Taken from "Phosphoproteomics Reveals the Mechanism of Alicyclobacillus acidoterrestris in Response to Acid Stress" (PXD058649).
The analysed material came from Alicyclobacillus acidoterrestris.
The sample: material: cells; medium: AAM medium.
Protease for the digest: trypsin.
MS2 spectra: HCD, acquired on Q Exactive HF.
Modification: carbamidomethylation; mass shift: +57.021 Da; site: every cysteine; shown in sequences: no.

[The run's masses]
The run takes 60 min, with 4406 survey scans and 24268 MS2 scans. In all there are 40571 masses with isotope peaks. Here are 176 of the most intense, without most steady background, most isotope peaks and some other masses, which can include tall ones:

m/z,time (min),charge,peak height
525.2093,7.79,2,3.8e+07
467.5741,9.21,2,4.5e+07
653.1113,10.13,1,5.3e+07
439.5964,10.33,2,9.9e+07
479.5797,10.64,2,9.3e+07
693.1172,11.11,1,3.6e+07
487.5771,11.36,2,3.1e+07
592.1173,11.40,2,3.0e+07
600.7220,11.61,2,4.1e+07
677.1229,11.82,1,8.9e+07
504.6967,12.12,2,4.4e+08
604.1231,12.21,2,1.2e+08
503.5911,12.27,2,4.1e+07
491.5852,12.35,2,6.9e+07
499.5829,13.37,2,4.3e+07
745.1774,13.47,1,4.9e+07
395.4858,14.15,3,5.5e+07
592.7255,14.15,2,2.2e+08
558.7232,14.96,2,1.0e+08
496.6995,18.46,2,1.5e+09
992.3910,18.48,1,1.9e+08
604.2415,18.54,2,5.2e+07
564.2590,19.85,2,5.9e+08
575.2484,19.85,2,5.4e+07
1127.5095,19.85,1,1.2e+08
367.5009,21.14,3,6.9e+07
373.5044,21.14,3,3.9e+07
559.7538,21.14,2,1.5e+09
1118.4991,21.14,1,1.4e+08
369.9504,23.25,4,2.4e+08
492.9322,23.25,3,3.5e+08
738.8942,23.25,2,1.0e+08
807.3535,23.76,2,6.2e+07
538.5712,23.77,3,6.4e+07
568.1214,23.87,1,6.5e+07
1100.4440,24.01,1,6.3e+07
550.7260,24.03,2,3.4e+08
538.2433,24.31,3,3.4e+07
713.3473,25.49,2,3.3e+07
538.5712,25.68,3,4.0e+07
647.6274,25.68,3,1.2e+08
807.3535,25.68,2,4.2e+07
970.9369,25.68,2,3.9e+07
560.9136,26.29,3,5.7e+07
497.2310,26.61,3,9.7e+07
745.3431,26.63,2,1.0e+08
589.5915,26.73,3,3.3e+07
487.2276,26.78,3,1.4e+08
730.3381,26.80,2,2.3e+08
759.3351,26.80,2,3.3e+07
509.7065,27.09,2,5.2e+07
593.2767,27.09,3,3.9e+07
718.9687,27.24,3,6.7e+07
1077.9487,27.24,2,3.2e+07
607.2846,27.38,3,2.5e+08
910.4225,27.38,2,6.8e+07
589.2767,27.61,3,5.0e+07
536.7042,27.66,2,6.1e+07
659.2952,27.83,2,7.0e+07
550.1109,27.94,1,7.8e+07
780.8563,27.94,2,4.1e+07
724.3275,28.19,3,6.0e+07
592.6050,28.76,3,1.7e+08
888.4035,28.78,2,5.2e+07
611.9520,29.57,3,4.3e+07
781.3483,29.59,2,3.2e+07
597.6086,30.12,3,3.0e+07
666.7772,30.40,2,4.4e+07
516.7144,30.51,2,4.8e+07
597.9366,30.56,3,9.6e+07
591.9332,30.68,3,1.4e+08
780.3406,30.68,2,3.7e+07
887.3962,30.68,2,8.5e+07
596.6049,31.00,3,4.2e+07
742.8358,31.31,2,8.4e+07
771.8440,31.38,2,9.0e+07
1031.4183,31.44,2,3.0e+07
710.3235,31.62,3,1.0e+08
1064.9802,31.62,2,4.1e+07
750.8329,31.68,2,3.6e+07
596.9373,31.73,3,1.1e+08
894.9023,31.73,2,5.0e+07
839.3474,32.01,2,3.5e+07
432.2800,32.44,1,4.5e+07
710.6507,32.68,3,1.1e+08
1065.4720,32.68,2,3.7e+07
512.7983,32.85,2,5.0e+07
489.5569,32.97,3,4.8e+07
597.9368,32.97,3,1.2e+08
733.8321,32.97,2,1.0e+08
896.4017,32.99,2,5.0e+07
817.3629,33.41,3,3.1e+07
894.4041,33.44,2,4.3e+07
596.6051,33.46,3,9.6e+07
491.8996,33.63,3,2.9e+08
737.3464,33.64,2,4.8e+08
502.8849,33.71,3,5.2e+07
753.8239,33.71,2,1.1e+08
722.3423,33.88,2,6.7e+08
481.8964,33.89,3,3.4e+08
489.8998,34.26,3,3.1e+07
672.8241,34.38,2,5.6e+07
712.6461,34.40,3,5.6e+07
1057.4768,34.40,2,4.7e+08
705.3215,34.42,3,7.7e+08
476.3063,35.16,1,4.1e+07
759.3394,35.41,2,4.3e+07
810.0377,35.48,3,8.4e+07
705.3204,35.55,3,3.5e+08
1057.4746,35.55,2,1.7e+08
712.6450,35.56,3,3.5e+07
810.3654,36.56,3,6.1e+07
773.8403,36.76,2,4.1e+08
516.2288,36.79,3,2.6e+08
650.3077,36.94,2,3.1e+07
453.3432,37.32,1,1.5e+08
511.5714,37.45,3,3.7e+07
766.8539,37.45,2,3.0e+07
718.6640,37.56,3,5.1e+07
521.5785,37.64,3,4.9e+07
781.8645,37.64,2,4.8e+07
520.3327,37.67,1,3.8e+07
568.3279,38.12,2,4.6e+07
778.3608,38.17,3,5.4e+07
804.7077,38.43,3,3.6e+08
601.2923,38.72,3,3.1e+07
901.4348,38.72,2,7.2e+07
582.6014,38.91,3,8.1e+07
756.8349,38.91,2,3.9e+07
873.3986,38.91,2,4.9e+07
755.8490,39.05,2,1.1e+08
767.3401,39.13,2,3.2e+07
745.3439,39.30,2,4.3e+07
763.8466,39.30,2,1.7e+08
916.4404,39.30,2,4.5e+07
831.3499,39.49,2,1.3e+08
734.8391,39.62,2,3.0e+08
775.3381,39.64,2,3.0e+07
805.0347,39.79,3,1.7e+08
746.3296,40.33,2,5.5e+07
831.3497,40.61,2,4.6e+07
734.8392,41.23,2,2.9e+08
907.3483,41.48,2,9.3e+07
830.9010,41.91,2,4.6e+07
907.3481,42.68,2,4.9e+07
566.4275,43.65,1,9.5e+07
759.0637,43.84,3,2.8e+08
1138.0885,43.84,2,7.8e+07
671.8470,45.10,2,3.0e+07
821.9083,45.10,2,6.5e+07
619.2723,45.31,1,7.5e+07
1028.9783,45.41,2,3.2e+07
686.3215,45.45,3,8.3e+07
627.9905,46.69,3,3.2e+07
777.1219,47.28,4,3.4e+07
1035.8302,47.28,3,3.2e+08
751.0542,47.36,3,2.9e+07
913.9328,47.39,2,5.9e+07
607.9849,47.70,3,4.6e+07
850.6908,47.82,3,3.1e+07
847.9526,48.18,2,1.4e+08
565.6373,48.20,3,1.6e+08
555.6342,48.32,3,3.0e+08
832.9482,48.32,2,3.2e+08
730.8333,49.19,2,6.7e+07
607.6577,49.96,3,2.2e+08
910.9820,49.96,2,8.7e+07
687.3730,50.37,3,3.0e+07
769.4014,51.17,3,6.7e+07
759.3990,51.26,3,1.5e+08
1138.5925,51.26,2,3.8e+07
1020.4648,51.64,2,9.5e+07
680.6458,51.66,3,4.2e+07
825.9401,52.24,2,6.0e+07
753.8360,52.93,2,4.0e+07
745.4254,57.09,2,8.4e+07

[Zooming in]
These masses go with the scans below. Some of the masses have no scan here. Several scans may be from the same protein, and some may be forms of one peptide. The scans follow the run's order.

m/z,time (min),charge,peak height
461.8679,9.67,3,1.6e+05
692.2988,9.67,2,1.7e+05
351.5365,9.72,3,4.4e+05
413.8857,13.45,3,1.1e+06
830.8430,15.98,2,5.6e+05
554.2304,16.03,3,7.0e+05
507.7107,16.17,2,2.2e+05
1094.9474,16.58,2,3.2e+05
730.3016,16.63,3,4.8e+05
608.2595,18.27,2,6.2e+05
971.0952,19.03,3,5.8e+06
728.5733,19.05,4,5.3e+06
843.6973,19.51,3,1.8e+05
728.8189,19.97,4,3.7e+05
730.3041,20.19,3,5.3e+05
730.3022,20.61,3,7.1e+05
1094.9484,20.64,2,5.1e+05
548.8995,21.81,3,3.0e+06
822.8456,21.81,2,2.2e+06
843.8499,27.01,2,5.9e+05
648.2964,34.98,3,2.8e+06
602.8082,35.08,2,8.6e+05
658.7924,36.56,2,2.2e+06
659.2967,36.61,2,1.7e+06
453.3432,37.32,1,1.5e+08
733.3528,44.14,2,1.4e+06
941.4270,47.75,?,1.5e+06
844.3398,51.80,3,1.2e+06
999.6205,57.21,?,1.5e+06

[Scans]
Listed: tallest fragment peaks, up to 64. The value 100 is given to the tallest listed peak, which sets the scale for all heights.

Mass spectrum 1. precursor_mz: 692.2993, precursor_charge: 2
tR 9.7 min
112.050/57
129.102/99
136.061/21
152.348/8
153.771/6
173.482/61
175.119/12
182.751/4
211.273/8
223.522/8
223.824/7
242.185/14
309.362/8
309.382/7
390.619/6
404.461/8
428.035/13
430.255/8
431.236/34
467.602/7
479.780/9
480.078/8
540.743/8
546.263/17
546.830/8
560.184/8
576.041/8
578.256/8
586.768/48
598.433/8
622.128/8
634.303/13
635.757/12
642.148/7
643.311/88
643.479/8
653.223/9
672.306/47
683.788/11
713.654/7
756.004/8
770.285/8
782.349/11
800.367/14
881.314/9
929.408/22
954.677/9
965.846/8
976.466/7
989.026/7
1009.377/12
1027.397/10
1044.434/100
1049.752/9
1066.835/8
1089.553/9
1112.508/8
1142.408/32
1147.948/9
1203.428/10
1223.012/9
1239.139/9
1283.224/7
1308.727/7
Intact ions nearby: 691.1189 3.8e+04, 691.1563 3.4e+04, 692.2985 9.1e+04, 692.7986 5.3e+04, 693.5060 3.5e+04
Match: IKDEQGS[+79.9663]DAANR [high]
Peak labels:
175.12 y1
431.24 y4
546.26 y5
770.29 y7
1027.40 y9
1142.41 y10
635.76 y11 2+
242.19 b2
672.31 y7-H3PO4
800.37 y8-H3PO4
881.31 y8-NH3
929.41 y9-H3PO4
1009.38 y9-H2O
1044.43 y10-H3PO4
586.77 y11-H3PO4 2+
643.31 precursor-H3PO4 2+
683.79 precursor-NH3 2+

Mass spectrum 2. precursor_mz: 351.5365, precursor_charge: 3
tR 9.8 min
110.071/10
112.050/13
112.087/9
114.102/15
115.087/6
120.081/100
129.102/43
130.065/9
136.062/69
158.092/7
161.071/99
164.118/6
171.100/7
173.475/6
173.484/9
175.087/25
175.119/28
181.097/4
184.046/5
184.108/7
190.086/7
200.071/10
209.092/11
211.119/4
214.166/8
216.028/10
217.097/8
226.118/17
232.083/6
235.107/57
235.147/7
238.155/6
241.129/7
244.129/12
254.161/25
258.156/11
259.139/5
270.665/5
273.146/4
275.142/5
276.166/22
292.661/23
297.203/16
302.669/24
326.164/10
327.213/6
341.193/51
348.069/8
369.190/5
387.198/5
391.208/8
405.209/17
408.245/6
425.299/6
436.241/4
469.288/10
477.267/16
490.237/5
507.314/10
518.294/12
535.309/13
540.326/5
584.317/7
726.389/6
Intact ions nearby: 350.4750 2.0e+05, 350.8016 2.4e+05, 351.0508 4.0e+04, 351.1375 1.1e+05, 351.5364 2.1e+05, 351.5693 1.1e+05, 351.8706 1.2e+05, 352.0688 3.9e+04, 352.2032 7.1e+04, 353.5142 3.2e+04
Match: VARAHIETR [high]
Peak labels:
175.12 y1
276.17 y2
405.21 y3
518.29 y4
726.39 y6
477.27 y8 2+
327.21 b3
535.31 b5
158.09 y1-NH3
258.16 y2-H2O
259.14 y2-NH3
387.20 y3-H2O
507.31 a5
110.07 imm H
112.09 imm R-NH3

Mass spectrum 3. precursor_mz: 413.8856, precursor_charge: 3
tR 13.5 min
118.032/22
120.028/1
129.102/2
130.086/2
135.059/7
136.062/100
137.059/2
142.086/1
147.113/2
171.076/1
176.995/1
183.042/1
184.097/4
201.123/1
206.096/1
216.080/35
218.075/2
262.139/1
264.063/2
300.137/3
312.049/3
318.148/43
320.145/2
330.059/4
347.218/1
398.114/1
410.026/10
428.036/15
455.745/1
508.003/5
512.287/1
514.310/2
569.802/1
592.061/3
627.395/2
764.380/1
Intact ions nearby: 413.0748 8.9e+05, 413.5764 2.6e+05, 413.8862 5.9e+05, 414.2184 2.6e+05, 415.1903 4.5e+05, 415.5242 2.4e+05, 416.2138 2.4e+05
Match: TDIGRHNALDK [fairly high]
Peak labels:
147.11 y1
262.14 y2
455.75 y8 2+
512.29 y9 2+
569.80 y10 2+
129.10 y1-H2O
130.09 y1-NH3

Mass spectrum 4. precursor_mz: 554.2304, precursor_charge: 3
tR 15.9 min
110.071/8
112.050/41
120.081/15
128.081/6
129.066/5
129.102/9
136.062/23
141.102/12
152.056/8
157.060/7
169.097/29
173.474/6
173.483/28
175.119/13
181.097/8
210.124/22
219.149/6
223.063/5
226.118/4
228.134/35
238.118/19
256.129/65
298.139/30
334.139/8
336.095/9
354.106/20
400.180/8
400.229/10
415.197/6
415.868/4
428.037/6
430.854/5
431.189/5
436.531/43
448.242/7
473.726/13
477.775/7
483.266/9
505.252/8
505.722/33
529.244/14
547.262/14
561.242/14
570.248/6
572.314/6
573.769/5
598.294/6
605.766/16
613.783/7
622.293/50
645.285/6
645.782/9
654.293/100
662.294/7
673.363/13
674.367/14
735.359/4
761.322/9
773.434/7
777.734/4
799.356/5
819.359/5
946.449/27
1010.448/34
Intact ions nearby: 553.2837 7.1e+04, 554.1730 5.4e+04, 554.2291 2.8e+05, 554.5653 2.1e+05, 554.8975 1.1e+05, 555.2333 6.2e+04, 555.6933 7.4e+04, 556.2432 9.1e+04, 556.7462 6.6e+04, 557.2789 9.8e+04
Match: S[+79.9663]SVPAEPNHDM[+15.9949]PQR [medium] or SS[+79.9663]VPAEPNHDM[+15.9949]PQR [very low]
Peak labels (first sequence):
175.12 y1
400.23 y3
547.26 y4
662.29 y5
799.36 y6
400.18 y6 2+
1010.45 y8
505.72 y8 2+
570.25 y9 2+
605.77 y10 2+
654.29 y11 2+
436.53 y11 3+
354.11 b3
483.27 y4-CH4SO
598.29 y5-CH4SO
946.45 y8-CH4SO
473.73 y8-CH4SO 2+
561.24 y9-H2O 2+
573.77 y10-CH4SO 2+
622.29 y11-CH4SO 2+
645.29 y11-H2O 2+
645.78 y11-NH3 2+
157.06 b2-H3PO4
256.13 b3-H3PO4
336.10 b3-H2O
298.14 int PAE
110.07 imm H

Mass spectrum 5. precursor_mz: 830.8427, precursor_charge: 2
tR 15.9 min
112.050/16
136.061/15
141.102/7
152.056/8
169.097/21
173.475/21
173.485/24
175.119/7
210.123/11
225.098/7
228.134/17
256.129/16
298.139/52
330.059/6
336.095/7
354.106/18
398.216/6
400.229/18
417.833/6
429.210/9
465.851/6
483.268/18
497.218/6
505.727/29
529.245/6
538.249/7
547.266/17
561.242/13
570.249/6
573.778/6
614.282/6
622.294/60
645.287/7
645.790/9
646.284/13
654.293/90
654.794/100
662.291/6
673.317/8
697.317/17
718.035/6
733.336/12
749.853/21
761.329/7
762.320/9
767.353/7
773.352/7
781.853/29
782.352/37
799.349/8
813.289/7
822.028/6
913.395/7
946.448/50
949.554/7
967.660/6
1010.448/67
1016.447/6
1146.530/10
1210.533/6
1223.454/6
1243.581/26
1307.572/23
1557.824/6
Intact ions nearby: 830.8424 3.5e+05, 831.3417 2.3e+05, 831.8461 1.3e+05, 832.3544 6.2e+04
Match: S[+79.9663]SVPAEPNHDM[+15.9949]PQR [medium] or SS[+79.9663]VPAEPNHDM[+15.9949]PQR [very low]
Peak labels (first sequence):
175.12 y1
400.23 y3
547.27 y4
662.29 y5
799.35 y6
913.40 y7
1010.45 y8
505.73 y8 2+
570.25 y9 2+
1210.53 y10
1307.57 y11
654.29 y11 2+
354.11 b3
483.27 y4-CH4SO
946.45 y8-CH4SO
497.22 y8-NH3 2+
538.25 y9-CH4SO 2+
561.24 y9-H2O 2+
1146.53 y10-CH4SO
1243.58 y11-CH4SO
622.29 y11-CH4SO 2+
645.29 y11-H2O 2+
256.13 b3-H3PO4
336.10 b3-H2O
1016.45 b10-H3PO4
781.85 precursor-H3PO4 2+
298.14 int PAE
645.79 y11-H2O 2+ M+1
654.79 y11 2+ M+1
782.35 precursor-H3PO4 2+ M+1

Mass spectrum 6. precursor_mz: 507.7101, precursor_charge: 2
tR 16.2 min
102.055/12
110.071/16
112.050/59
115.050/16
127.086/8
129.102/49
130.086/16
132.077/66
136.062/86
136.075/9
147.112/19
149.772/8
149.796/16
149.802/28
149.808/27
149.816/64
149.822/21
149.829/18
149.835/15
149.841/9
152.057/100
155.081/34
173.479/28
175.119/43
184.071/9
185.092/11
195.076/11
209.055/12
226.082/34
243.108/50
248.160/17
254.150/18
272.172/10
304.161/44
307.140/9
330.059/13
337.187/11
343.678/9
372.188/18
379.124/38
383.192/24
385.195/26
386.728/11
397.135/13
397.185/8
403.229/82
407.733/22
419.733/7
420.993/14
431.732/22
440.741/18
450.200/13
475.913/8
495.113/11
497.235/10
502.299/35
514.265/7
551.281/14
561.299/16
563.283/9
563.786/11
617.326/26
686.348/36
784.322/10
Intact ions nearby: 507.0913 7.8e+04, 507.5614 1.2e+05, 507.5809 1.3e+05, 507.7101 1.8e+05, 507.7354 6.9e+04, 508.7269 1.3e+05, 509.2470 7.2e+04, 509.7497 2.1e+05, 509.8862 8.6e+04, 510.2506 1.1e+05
Match: ETS[+79.9663]DVVER [high]
Peak labels:
175.12 y1
304.16 y2
403.23 y3
502.30 y4
617.33 y5
784.32 y6
686.35 y6-H3PO4
343.68 y6-H3PO4 2+
495.11 b4-H2O
102.06 a1

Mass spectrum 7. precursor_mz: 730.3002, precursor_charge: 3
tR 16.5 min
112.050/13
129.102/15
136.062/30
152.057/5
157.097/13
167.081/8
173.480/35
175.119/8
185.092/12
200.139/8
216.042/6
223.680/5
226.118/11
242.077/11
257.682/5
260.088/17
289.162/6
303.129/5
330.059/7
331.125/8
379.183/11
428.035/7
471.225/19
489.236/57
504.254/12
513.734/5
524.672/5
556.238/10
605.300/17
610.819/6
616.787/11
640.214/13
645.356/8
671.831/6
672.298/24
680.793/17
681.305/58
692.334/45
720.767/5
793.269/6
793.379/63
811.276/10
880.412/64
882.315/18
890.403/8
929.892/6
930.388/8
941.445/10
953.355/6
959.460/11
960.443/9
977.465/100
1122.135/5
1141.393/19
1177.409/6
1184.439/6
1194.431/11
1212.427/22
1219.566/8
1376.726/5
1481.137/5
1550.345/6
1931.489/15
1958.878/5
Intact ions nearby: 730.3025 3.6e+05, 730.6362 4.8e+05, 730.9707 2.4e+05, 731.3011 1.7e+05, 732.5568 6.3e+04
Match: GSDAPQGGGY[+79.9663]GGGAPSTSTNTNR [high]
Peak labels:
175.12 y1
289.16 y2
504.25 y4
605.30 y5
692.33 y6
793.38 y7
880.41 y8
977.47 y9
489.24 y9 2+
1219.57 y13
929.89 y19 2+
260.09 b3
331.13 b4
556.24 b6
1141.39 b13
1212.43 b14
959.46 y9-H2O
960.44 y9-NH3
242.08 b3-H2O
1194.43 b14-H2O
303.13 a4
1184.44 a14
157.10 int PS-CO
167.08 int PS-H2O
185.09 int PS
226.12 int PQ
640.21 int PQGGGY[+79.9663]
216.04 imm Y(ph)
930.39 y19 2+ M+1

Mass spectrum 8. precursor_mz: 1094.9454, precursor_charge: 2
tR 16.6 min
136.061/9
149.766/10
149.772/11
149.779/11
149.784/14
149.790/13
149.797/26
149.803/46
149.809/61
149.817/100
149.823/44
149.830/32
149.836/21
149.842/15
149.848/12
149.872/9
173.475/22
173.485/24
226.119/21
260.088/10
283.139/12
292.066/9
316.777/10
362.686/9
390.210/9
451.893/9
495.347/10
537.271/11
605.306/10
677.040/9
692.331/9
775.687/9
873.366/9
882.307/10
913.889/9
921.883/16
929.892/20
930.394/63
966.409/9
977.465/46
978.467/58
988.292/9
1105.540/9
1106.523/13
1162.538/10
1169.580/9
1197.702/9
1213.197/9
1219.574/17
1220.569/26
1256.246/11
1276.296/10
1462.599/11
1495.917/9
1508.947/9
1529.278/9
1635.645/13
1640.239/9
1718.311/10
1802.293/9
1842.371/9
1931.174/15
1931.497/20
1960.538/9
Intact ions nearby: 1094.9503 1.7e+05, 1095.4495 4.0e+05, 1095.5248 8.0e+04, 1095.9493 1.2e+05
The same neutral mass as scan 7, in a different charge state and at about the same time. Recurring here: scan 7's b3, y5, y6, y9, y13 and y19 2+.
Match: GSDAPQGGGY[+79.9663]GGGAPSTSTNTNR [fairly high]
Peak labels:
390.21 y3
605.31 y5
692.33 y6
977.47 y9
1105.54 y11
1162.54 y12
1219.57 y13
1462.60 y14
929.89 y19 2+
260.09 b3

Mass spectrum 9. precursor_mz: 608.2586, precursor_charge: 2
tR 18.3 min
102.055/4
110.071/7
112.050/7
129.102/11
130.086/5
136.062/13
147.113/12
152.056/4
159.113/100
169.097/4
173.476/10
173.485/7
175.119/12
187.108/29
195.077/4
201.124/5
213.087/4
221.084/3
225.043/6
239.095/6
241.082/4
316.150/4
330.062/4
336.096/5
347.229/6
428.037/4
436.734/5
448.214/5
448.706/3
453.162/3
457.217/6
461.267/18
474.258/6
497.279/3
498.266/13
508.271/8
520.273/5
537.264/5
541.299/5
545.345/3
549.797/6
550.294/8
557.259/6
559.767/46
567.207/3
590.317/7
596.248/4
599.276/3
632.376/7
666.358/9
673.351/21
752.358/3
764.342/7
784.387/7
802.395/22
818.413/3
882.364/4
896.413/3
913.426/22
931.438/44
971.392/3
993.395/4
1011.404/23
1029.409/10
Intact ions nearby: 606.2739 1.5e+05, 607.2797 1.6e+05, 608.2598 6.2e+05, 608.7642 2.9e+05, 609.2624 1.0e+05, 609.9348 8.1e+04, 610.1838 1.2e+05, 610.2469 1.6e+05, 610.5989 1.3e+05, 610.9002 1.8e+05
Match: SVEET[+79.9663]ENSIK [high]
Peak labels:
147.11 y1
347.23 y3
461.27 y4
590.32 y5
1029.41 y8
187.11 b2
316.15 b3
129.10 y1-H2O
130.09 y1-NH3
673.35 y6-H3PO4
802.40 y7-H3PO4
882.36 y7-H2O
931.44 y8-H3PO4
1011.40 y8-H2O
169.10 b2-H2O
159.11 a2
201.12 int SI
102.06 imm E

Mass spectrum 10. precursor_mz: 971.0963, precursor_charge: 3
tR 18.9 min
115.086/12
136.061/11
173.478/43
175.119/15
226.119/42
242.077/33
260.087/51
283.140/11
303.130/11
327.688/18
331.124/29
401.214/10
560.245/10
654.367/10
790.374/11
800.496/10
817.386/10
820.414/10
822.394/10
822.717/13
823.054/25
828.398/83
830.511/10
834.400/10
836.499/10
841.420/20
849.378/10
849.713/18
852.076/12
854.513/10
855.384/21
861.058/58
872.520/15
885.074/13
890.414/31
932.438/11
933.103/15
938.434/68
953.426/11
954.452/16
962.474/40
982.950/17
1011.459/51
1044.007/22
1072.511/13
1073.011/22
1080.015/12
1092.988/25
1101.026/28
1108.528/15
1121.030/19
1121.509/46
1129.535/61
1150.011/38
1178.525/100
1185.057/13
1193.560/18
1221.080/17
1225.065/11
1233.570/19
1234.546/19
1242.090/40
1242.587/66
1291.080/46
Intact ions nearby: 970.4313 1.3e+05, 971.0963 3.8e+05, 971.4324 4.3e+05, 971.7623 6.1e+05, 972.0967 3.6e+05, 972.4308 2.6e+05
Against scan 7, the neutral mass is about 722.39 Da heavier. Recurring here: that scan's b3, b4 and y1. Moved by the same mass, divided by the ion's charge: scan 7's y19 2+ to 1291.08 (y25 2+ here).
Match: GSDAPQGGGYGGGAPSTSTNTNRS[+79.9663]PRPER [medium] or GSDAPQGGGYGGGAPSTS[+79.9663]TNTNRSPRPER [very low] or GSDAPQGGGYGGGAPS[+79.9663]TSTNTNRSPRPER [very low] or GSDAPQGGGYGGGAPSTSTNT[+79.9663]NRSPRPER [very low]
Peak labels (first sequence):
175.12 y1
401.21 y3
654.37 y5
327.69 y5 2+
890.41 y15 2+
982.95 y18 2+
1011.46 y19 2+
1092.99 y20 2+
1121.51 y21 2+
1150.01 y22 2+
1178.53 y23 2+
1291.08 y25 2+
260.09 b3
331.12 b4
841.42 y15-H3PO4 2+
962.47 y19-H3PO4 2+
1044.01 y20-H3PO4 2+
1072.51 y21-H3PO4 2+
1101.03 y22-H3PO4 2+
1129.54 y23-H3PO4 2+
1193.56 y24-H3PO4 2+
1242.09 y25-H3PO4 2+
242.08 b3-H2O
303.13 a4
938.43 precursor-H3PO4 3+
226.12 int PQ
283.14 int PQG
560.25 int PQGGGY
1073.01 y21-H3PO4 2+ M+1
1242.59 y25-H3PO4 2+ M+1

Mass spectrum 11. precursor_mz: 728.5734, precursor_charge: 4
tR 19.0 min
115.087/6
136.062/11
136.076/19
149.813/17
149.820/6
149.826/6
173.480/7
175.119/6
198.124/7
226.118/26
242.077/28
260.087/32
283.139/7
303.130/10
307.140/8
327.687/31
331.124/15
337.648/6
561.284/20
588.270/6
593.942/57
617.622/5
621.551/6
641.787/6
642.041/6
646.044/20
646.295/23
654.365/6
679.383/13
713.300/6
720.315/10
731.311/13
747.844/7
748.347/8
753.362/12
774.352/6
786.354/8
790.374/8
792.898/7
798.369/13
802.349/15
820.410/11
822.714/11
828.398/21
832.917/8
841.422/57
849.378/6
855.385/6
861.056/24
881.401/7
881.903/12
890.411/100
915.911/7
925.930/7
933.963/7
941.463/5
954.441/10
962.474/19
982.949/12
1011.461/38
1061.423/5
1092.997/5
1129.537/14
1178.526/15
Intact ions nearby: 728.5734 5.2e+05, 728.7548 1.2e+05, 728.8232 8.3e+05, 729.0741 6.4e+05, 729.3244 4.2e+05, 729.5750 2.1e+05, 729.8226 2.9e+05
Against scan 7, this peptide measures about 722.39 Da heavier. The peaks in common include that scan's b3, b4 and y1.
Match: GSDAPQGGGYGGGAPSTSTNTNRS[+79.9663]PRPER [medium] or GSDAPQGGGYGGGAPSTS[+79.9663]TNTNRSPRPER [very low] or GSDAPQGGGYGGGAPSTST[+79.9663]NTNRSPRPER [very low]
Peak labels (first sequence):
175.12 y1
654.37 y5
327.69 y5 2+
747.84 y12 2+
798.37 y13 2+
890.41 y15 2+
593.94 y15 3+
925.93 y16 2+
617.62 y16 3+
954.44 y17 2+
982.95 y18 2+
1011.46 y19 2+
1093.00 y20 2+
1178.53 y23 2+
861.06 y25 3+
260.09 b3
331.12 b4
1061.42 b13
588.27 y9-NH3 2+
792.90 y14-H3PO4 2+
841.42 y15-H3PO4 2+
881.40 y15-H2O 2+
881.90 y15-NH3 2+
933.96 y18-H3PO4 2+
962.47 y19-H3PO4 2+
1129.54 y23-H3PO4 2+
242.08 b3-H2O
303.13 a4
198.12 int PQ-CO
226.12 int PQ
283.14 int PQG
136.08 imm Y
748.35 y12 2+ M+1

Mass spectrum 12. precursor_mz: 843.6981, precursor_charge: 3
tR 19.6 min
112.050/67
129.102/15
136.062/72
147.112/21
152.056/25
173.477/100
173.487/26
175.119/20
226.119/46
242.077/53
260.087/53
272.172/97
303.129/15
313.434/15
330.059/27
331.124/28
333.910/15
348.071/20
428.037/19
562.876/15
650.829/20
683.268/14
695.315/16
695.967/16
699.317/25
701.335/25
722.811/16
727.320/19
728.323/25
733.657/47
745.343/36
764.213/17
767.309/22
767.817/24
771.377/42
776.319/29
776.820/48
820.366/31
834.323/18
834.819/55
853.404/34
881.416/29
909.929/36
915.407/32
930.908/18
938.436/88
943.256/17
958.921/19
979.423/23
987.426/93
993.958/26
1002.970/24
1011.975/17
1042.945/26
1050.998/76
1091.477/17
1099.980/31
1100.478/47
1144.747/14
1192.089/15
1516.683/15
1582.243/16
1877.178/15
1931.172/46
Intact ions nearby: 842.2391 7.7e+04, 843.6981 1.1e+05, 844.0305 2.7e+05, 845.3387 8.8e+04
Relative to scan 7, this peptide measures about 340.19 Da heavier. The peaks in common include scan 7's b3, b4 and y1. Shifted by that mass, divided by the ion's charge: scan 7's y19 2+ to 1099.98 (y22 2+ here).
Match: GSDAPQGGGYGGGAPSTSTNTNRS[+79.9663]PR [medium] or GSDAPQGGGYGGGAPSTS[+79.9663]TNTNRSPR [very low] or GSDAPQGGGYGGGAPS[+79.9663]TSTNTNRSPR [very low]
Peak labels (first sequence):
175.12 y1
272.17 y2
699.32 y12 2+
820.37 y16 2+
958.92 y19 2+
987.43 y20 2+
1099.98 y22 2+
260.09 b3
331.12 b4
771.38 y16-H3PO4 2+
881.42 y18-H3PO4 2+
909.93 y19-H3PO4 2+
938.44 y20-H3PO4 2+
1042.95 y21-NH3 2+
1051.00 y22-H3PO4 2+
1091.48 y22-NH3 2+
242.08 b3-H2O
303.13 a4
226.12 int GAP
1100.48 y22 2+ M+1

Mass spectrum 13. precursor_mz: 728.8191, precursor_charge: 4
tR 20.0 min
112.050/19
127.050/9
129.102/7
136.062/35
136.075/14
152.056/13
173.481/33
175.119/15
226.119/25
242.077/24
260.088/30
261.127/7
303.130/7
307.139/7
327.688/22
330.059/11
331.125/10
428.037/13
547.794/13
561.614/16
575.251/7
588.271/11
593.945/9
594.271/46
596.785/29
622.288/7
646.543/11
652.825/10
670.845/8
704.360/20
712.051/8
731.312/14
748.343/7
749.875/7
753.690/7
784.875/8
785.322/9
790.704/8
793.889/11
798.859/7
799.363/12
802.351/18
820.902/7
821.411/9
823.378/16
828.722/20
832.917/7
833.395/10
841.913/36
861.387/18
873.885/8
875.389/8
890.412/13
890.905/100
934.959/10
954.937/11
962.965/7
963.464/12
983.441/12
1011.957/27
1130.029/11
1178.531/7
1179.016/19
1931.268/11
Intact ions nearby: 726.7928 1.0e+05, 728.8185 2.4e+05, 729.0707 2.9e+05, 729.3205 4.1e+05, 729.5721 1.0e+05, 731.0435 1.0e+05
Relative to scan 7, the neutral mass is about 723.37 Da heavier. The peaks in common include that scan's b3, b4 and y1.
Match: GSDAPQGGGYGGGAPSTSTN[+0.9840]T[+79.9663]NRSPRPER [fairly high]
Peak labels:
175.12 y1
327.69 y5 2+
596.79 y9 2+
748.34 y12 2+
798.86 y13 2+
890.91 y15 2+
594.27 y15 3+
954.94 y17 2+
983.44 y18 2+
1011.96 y19 2+
1179.02 y23 2+
861.39 y25 3+
260.09 b3
331.13 b4
547.79 y9-H3PO4 2+
588.27 y9-NH3 2+
749.88 y13-H3PO4 2+
841.91 y15-H3PO4 2+
962.97 y19-H3PO4 2+
1130.03 y23-H3PO4 2+
127.05 b2-H2O
242.08 b3-H2O
303.13 a4
226.12 int PQ
136.08 imm Y
799.36 y13 2+ M+1
963.46 y19-H3PO4 2+ M+1

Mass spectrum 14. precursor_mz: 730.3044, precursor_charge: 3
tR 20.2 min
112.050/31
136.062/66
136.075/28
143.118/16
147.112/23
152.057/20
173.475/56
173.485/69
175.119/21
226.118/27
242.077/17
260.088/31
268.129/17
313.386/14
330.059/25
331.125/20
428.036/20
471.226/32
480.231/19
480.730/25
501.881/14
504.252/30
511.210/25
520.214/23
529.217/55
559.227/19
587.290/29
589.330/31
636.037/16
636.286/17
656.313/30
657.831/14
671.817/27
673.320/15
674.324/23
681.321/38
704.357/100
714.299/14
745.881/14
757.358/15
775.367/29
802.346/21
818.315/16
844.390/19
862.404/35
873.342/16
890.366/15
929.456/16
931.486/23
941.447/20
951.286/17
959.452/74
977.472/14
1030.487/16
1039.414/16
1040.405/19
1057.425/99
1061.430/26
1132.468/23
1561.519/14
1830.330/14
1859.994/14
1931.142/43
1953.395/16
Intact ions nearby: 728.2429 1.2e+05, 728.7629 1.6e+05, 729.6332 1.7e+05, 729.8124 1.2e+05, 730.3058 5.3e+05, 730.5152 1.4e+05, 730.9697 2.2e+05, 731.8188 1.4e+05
Same precursor as scan 7, but 4 min later. A modification may sit on another residue here, which would move the fragments between the two sites. The peaks in common include scan 7's b3, b4, y1 and y4.
Match: GSDAPQGGGYGGGAPSTST[+79.9663]NTNR [fairly high] or GSDAPQGGGYGGGAPSTS[+79.9663]TNTNR [very low]
Peak labels (first sequence):
175.12 y1
504.25 y4
873.34 y7
1057.43 y9
529.22 y9 2+
260.09 b3
331.13 b4
890.37 b10
1061.43 b13
1132.47 b14
587.29 y5-H3PO4
674.32 y6-H3PO4
775.37 y7-H3PO4
862.40 y8-H3PO4
959.45 y9-H3PO4
1039.41 y9-H2O
1040.41 y9-NH3
480.23 y9-H3PO4 2+
520.21 y9-H2O 2+
1030.49 y10-H3PO4
242.08 b3-H2O
226.12 int GAP
136.08 imm Y

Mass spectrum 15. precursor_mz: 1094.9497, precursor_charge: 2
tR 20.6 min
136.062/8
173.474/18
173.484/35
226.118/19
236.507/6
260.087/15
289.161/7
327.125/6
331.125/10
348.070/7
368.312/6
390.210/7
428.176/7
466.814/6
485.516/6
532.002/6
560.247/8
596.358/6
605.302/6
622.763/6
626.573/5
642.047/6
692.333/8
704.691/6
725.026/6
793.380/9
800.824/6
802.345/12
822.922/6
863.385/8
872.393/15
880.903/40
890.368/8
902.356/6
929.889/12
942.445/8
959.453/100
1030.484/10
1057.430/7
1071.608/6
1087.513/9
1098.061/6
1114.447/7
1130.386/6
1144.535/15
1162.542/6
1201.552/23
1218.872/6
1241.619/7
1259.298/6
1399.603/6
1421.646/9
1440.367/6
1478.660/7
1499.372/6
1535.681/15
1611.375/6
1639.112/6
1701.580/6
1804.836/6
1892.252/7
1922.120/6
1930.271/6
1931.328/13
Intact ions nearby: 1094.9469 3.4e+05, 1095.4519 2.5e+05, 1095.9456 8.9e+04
The same neutral mass as scan 7, in a different charge state, but 4 min later. A modification may sit on another residue here, which would move the fragments between the two sites. Recurring here: that scan's b3, b4, y2, y5, y6, y7 and y19 2+.
Match: GSDAPQGGGYGGGAPS[+79.9663]TSTNTNR [fairly high]
Peak labels:
289.16 y2
390.21 y3
605.30 y5
692.33 y6
793.38 y7
1057.43 y9
929.89 y19 2+
260.09 b3
331.13 b4
428.18 b5
890.37 b10
959.45 y9-H3PO4
1030.48 y10-H3PO4
1087.51 y11-H3PO4
1144.54 y12-H3PO4
1201.55 y13-H3PO4
1421.65 y15-H3PO4
1478.66 y16-H3PO4
1535.68 y17-H3PO4
880.90 y19-H3PO4 2+
1114.45 b14-H2O
226.12 int PQ
560.25 int PQGGGY

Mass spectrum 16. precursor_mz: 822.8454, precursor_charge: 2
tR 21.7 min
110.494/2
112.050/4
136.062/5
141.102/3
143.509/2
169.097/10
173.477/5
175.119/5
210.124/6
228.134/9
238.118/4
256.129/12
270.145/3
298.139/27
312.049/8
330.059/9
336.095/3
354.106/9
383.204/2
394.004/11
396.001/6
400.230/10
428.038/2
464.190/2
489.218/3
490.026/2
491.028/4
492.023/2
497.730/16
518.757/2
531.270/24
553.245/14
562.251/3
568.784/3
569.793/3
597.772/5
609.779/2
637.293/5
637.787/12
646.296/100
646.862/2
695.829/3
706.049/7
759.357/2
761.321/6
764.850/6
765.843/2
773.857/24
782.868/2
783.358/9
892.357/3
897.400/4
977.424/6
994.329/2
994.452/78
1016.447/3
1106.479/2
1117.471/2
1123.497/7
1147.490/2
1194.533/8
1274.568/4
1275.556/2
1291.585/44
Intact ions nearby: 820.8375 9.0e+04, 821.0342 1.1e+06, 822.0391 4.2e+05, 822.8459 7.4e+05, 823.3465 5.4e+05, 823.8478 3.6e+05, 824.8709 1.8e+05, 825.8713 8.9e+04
Match: S[+79.9663]SVPAEPNHDMPQR [medium] or SS[+79.9663]VPAEPNHDMPQR [very low]
Peak labels (first sequence):
175.12 y1
400.23 y3
531.27 y4
646.30 y5
783.36 y6
897.40 y7
994.45 y8
497.73 y8 2+
1123.50 y9
562.25 y9 2+
1194.53 y10
597.77 y10 2+
1291.59 y11
695.83 y12 2+
354.11 b3
383.20 y3-NH3
977.42 y8-NH3
489.22 y8-NH3 2+
553.25 y9-H2O 2+
1274.57 y11-NH3
637.29 y11-H2O 2+
637.79 y11-NH3 2+
256.13 b3-H3PO4
336.10 b3-H2O
1016.45 b10-H3PO4
1147.49 b11-H3PO4
773.86 precursor-H3PO4 2+
141.10 int PA-CO
169.10 int PA
298.14 int PAE
464.19 int PNHD

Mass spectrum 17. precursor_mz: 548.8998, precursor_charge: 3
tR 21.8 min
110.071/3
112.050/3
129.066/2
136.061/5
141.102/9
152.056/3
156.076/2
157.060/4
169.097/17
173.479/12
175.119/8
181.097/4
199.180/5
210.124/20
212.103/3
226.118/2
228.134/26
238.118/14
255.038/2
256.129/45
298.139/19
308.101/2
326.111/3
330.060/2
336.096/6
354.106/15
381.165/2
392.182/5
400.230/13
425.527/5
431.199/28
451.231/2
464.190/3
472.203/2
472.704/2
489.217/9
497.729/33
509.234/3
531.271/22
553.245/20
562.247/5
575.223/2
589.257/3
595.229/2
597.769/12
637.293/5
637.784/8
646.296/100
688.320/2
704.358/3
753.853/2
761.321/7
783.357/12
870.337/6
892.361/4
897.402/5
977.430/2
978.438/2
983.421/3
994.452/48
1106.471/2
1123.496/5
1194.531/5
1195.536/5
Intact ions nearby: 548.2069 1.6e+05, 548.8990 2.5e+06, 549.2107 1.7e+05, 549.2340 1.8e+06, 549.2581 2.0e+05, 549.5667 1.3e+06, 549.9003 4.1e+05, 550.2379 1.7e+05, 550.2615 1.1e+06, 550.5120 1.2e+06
Match: SS[+79.9663]VPAEPNHDMPQR [low] or S[+79.9663]SVPAEPNHDMPQR [low]
Peak labels (first sequence):
175.12 y1
400.23 y3
531.27 y4
646.30 y5
783.36 y6
392.18 y6 2+
897.40 y7
994.45 y8
497.73 y8 2+
1123.50 y9
562.25 y9 2+
1194.53 y10
597.77 y10 2+
431.20 y11 3+
255.04 b2
354.11 b3
977.43 y8-NH3
489.22 y8-NH3 2+
1106.47 y9-NH3
553.25 y9-H2O 2+
589.26 y10-NH3 2+
637.29 y11-H2O 2+
637.78 y11-NH3 2+
157.06 b2-H3PO4
256.13 b3-H3PO4
336.10 b3-H2O
326.11 a3
141.10 int PA-CO
169.10 int PA
212.10 int PN
226.12 int PQ
298.14 int PAE
464.19 int PNHD
509.23 int PAEPN
595.23 int PNHDM
110.07 imm H
978.44 y8-NH3 M+1
1195.54 y10 M+1

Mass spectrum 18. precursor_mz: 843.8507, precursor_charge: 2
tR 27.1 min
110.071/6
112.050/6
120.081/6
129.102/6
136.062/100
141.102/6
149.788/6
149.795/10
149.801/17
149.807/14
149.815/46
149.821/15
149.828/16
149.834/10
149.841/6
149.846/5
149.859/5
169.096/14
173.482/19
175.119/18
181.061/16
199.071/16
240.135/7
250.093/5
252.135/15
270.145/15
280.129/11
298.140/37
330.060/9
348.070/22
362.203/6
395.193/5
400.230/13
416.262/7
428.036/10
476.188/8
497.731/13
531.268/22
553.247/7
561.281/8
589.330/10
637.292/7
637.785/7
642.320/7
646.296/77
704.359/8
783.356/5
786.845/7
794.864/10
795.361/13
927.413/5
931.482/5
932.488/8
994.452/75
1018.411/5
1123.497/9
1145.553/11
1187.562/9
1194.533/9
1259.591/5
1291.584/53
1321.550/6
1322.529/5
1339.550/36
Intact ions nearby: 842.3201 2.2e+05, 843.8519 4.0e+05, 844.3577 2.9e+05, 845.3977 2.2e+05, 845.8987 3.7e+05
Match: [+42.0106]-S[+79.9663]SVPAEPNHDMPQR [low] or [+42.0106]-SS[+79.9663]VPAEPNHDMPQR [low]
Peak labels (first sequence):
175.12 y1
400.23 y3
531.27 y4
646.30 y5
783.36 y6
994.45 y8
497.73 y8 2+
1123.50 y9
1194.53 y10
1291.58 y11
553.25 y9-H2O 2+
637.29 y11-H2O 2+
637.79 y11-NH3 2+
199.07 b2-H3PO4
298.14 b3-H3PO4
395.19 b4-H3PO4
794.86 precursor-H3PO4 2+
110.07 imm H
795.36 precursor-H3PO4 2+ M+1

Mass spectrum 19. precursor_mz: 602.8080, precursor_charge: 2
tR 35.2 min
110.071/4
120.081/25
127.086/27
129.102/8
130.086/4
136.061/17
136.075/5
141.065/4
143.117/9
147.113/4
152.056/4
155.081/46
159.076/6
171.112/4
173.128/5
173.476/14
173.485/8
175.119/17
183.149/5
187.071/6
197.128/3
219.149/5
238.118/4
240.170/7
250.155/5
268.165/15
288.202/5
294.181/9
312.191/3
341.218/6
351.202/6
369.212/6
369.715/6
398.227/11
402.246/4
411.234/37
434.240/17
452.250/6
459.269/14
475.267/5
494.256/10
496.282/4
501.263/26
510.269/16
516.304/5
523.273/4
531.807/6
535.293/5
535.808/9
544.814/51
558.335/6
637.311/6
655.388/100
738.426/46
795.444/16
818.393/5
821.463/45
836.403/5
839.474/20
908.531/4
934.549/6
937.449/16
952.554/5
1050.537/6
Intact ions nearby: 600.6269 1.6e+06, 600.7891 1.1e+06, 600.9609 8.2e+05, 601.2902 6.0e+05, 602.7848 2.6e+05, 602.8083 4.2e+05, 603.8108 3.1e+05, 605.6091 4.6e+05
Match: GPLTT[+79.9663]PVGGGIR [high]
Peak labels:
175.12 y1
288.20 y2
402.25 y4
459.27 y5
558.34 y6
655.39 y7
836.40 y8
937.45 y9
1050.54 y10
155.08 b2
268.17 b3
369.21 b4
738.43 y8-H3PO4
818.39 y8-H2O
369.72 y8-H3PO4 2+
839.47 y9-H3PO4
952.55 y10-H3PO4
250.16 b3-H2O
351.20 b4-H2O
452.25 b5-H3PO4
127.09 a2
240.17 a3
341.22 a4
143.12 int GI-CO
171.11 int GI
197.13 int PV
294.18 int PLT-H2O
312.19 int PLT

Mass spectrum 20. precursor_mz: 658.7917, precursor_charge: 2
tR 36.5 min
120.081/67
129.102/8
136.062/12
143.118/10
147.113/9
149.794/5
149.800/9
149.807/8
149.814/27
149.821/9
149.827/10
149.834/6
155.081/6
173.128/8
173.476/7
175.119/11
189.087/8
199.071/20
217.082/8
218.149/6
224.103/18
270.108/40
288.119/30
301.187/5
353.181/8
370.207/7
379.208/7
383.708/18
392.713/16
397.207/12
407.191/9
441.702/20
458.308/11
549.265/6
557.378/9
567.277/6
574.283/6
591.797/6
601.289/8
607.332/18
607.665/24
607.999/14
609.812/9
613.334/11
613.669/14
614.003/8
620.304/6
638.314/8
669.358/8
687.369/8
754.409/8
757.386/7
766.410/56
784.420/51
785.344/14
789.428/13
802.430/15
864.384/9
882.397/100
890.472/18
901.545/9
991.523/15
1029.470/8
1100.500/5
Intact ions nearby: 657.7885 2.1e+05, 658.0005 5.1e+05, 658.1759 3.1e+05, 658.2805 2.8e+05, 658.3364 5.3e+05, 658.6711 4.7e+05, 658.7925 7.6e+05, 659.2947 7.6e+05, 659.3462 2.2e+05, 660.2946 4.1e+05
Match: ESAFPGIEST[+79.9663]AK [medium] or ESAFPGIES[+79.9663]TAK [very low]
Peak labels (first sequence):
147.11 y1
218.15 y2
785.34 y7
882.40 y8
441.70 y8 2+
1029.47 y9
1100.50 y10
217.08 b2
288.12 b3
129.10 y1-H2O
301.19 y3-H3PO4
687.37 y7-H3PO4
784.42 y8-H3PO4
864.38 y8-H2O
392.71 y8-H3PO4 2+
199.07 b2-H2O
270.11 b3-H2O
189.09 a2
155.08 int PG
397.21 int PGIE
120.08 imm F

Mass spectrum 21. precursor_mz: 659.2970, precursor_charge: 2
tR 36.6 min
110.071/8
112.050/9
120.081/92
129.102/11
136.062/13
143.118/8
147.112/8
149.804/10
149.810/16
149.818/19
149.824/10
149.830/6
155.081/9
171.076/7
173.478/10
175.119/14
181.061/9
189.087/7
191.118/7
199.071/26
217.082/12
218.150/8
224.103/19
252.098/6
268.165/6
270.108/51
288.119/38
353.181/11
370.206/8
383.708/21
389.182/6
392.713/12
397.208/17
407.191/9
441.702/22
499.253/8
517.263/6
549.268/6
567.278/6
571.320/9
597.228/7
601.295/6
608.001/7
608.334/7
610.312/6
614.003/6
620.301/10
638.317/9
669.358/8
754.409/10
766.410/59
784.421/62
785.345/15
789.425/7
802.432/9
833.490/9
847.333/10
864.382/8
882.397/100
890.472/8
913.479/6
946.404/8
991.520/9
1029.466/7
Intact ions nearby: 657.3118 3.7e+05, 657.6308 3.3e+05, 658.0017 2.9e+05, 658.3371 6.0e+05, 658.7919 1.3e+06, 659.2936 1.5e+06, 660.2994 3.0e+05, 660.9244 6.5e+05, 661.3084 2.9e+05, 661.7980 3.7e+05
Match: ESAFPGIEST[+79.9663]AK at M+1 [low] or ESAFPGIES[+79.9663]TAK at M+1 [low]
Peak labels (first sequence):
147.11 y1
218.15 y2
785.35 y7
882.40 y8
441.70 y8 2+
1029.47 y9
217.08 b2
288.12 b3
129.10 y1-H2O
517.26 y5-H3PO4
597.23 y5-H2O
784.42 y8-H3PO4
864.38 y8-H2O
392.71 y8-H3PO4 2+
199.07 b2-H2O
270.11 b3-H2O
189.09 a2
155.08 int PG
268.17 int PGI
397.21 int PGIE
120.08 imm F

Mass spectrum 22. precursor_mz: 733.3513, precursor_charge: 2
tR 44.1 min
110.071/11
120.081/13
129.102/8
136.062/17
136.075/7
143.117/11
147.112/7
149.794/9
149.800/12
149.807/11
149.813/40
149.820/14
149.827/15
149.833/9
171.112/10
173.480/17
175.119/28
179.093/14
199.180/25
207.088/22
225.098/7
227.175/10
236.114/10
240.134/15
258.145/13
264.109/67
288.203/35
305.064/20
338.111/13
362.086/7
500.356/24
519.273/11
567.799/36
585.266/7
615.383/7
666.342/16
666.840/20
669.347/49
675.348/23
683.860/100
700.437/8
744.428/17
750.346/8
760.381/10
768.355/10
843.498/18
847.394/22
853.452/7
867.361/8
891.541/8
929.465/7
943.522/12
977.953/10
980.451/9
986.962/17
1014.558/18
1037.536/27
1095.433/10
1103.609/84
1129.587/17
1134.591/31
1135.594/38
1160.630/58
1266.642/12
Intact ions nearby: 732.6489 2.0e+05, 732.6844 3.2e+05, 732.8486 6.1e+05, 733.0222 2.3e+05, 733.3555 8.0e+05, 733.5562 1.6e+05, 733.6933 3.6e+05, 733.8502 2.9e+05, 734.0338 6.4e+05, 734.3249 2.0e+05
Match: S[+79.9663]HGPYVEDLLVR at M+1 [high]
Peak labels:
175.12 y1
500.36 y4
615.38 y5
744.43 y6
843.50 y7
1103.61 y9
1160.63 y10
305.06 b2
362.09 b3
207.09 b2-H3PO4
264.11 b3-H3PO4
867.36 b8-H3PO4
980.45 b9-H3PO4
683.86 precursor-H3PO4 2+
110.07 imm H
136.08 imm Y

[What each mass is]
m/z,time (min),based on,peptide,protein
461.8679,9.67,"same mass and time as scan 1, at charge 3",IKDEQGS[+79.9663]DAANR,icd
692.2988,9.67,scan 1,IKDEQGS[+79.9663]DAANR,icd
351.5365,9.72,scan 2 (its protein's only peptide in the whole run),VARAHIETR,efp (rests on one peptide)
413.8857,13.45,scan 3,TDIGRHNALDK,fdhD
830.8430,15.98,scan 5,S[+79.9663]SVPAEPNHDM[+15.9949]PQR (site uncertain),fdhD
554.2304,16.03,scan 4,S[+79.9663]SVPAEPNHDM[+15.9949]PQR (site uncertain),fdhD
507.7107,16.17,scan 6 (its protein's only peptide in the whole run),ETS[+79.9663]DVVER,mnmE (rests on one peptide)
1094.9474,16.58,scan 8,GSDAPQGGGY[+79.9663]GGGAPSTSTNTNR,ssb
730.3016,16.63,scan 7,GSDAPQGGGY[+79.9663]GGGAPSTSTNTNR,ssb
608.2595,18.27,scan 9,SVEET[+79.9663]ENSIK,lpdA
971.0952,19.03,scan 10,GSDAPQGGGYGGGAPSTSTNTNRS[+79.9663]PRPER (site uncertain),ssb
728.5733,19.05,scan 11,GSDAPQGGGYGGGAPSTSTNTNRS[+79.9663]PRPER (site uncertain),ssb
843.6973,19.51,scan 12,GSDAPQGGGYGGGAPSTSTNTNRS[+79.9663]PR (uncertain),"ssb, if the peptide is right"
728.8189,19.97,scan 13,GSDAPQGGGYGGGAPSTSTN[+0.9840]T[+79.9663]NRSPRPER,ssb
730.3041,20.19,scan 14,GSDAPQGGGYGGGAPSTST[+79.9663]NTNR (site uncertain),ssb
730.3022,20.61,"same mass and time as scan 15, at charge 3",GSDAPQGGGYGGGAPS[+79.9663]TSTNTNR,ssb
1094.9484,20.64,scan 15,GSDAPQGGGYGGGAPS[+79.9663]TSTNTNR,ssb
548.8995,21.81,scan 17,SS[+79.9663]VPAEPNHDMPQR (site uncertain),fdhD
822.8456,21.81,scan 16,S[+79.9663]SVPAEPNHDMPQR (site uncertain),fdhD
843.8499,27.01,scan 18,[+42.0106]-S[+79.9663]SVPAEPNHDMPQR (site uncertain),fdhD
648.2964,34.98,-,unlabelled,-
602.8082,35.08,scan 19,GPLTT[+79.9663]PVGGGIR,icd
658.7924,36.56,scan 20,ESAFPGIEST[+79.9663]AK (site uncertain),lpdA
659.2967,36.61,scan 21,ESAFPGIEST[+79.9663]AK at M+1 (site uncertain),lpdA
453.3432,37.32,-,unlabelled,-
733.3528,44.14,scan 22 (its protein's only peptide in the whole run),S[+79.9663]HGPYVEDLLVR at M+1,M42 family metallopeptidase (T0CZE1) (rests on one peptide)
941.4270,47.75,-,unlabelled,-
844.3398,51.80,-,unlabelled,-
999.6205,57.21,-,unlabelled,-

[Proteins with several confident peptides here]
- Scans 1 and 19: 2 peptides of Isocitrate dehydrogenase [NADP] (icd, T0C367). These scans cover residues 101-112 and 266-277 of its 431 residues.
- Scans 3, 4, 5, 16, 17 and 18: 2 peptides of Sulfur carrier protein FdhD (fdhD, T0C9P1). These scans cover residues 2-15 and 182-192 of its 272 residues.
- Scans 7, 8, 10, 11, 13, 14 and 15: 2 peptides of Single-stranded DNA-binding protein (ssb, T0D9D7). These scans cover residues 106-134 of its 161 residues. Scan 12 may belong here too.
- Scans 9, 20 and 21: 2 peptides of Dihydrolipoyl dehydrogenase (lpdA, T0BQL0). These scans cover residues 70-81 and 241-250 of its 470 residues.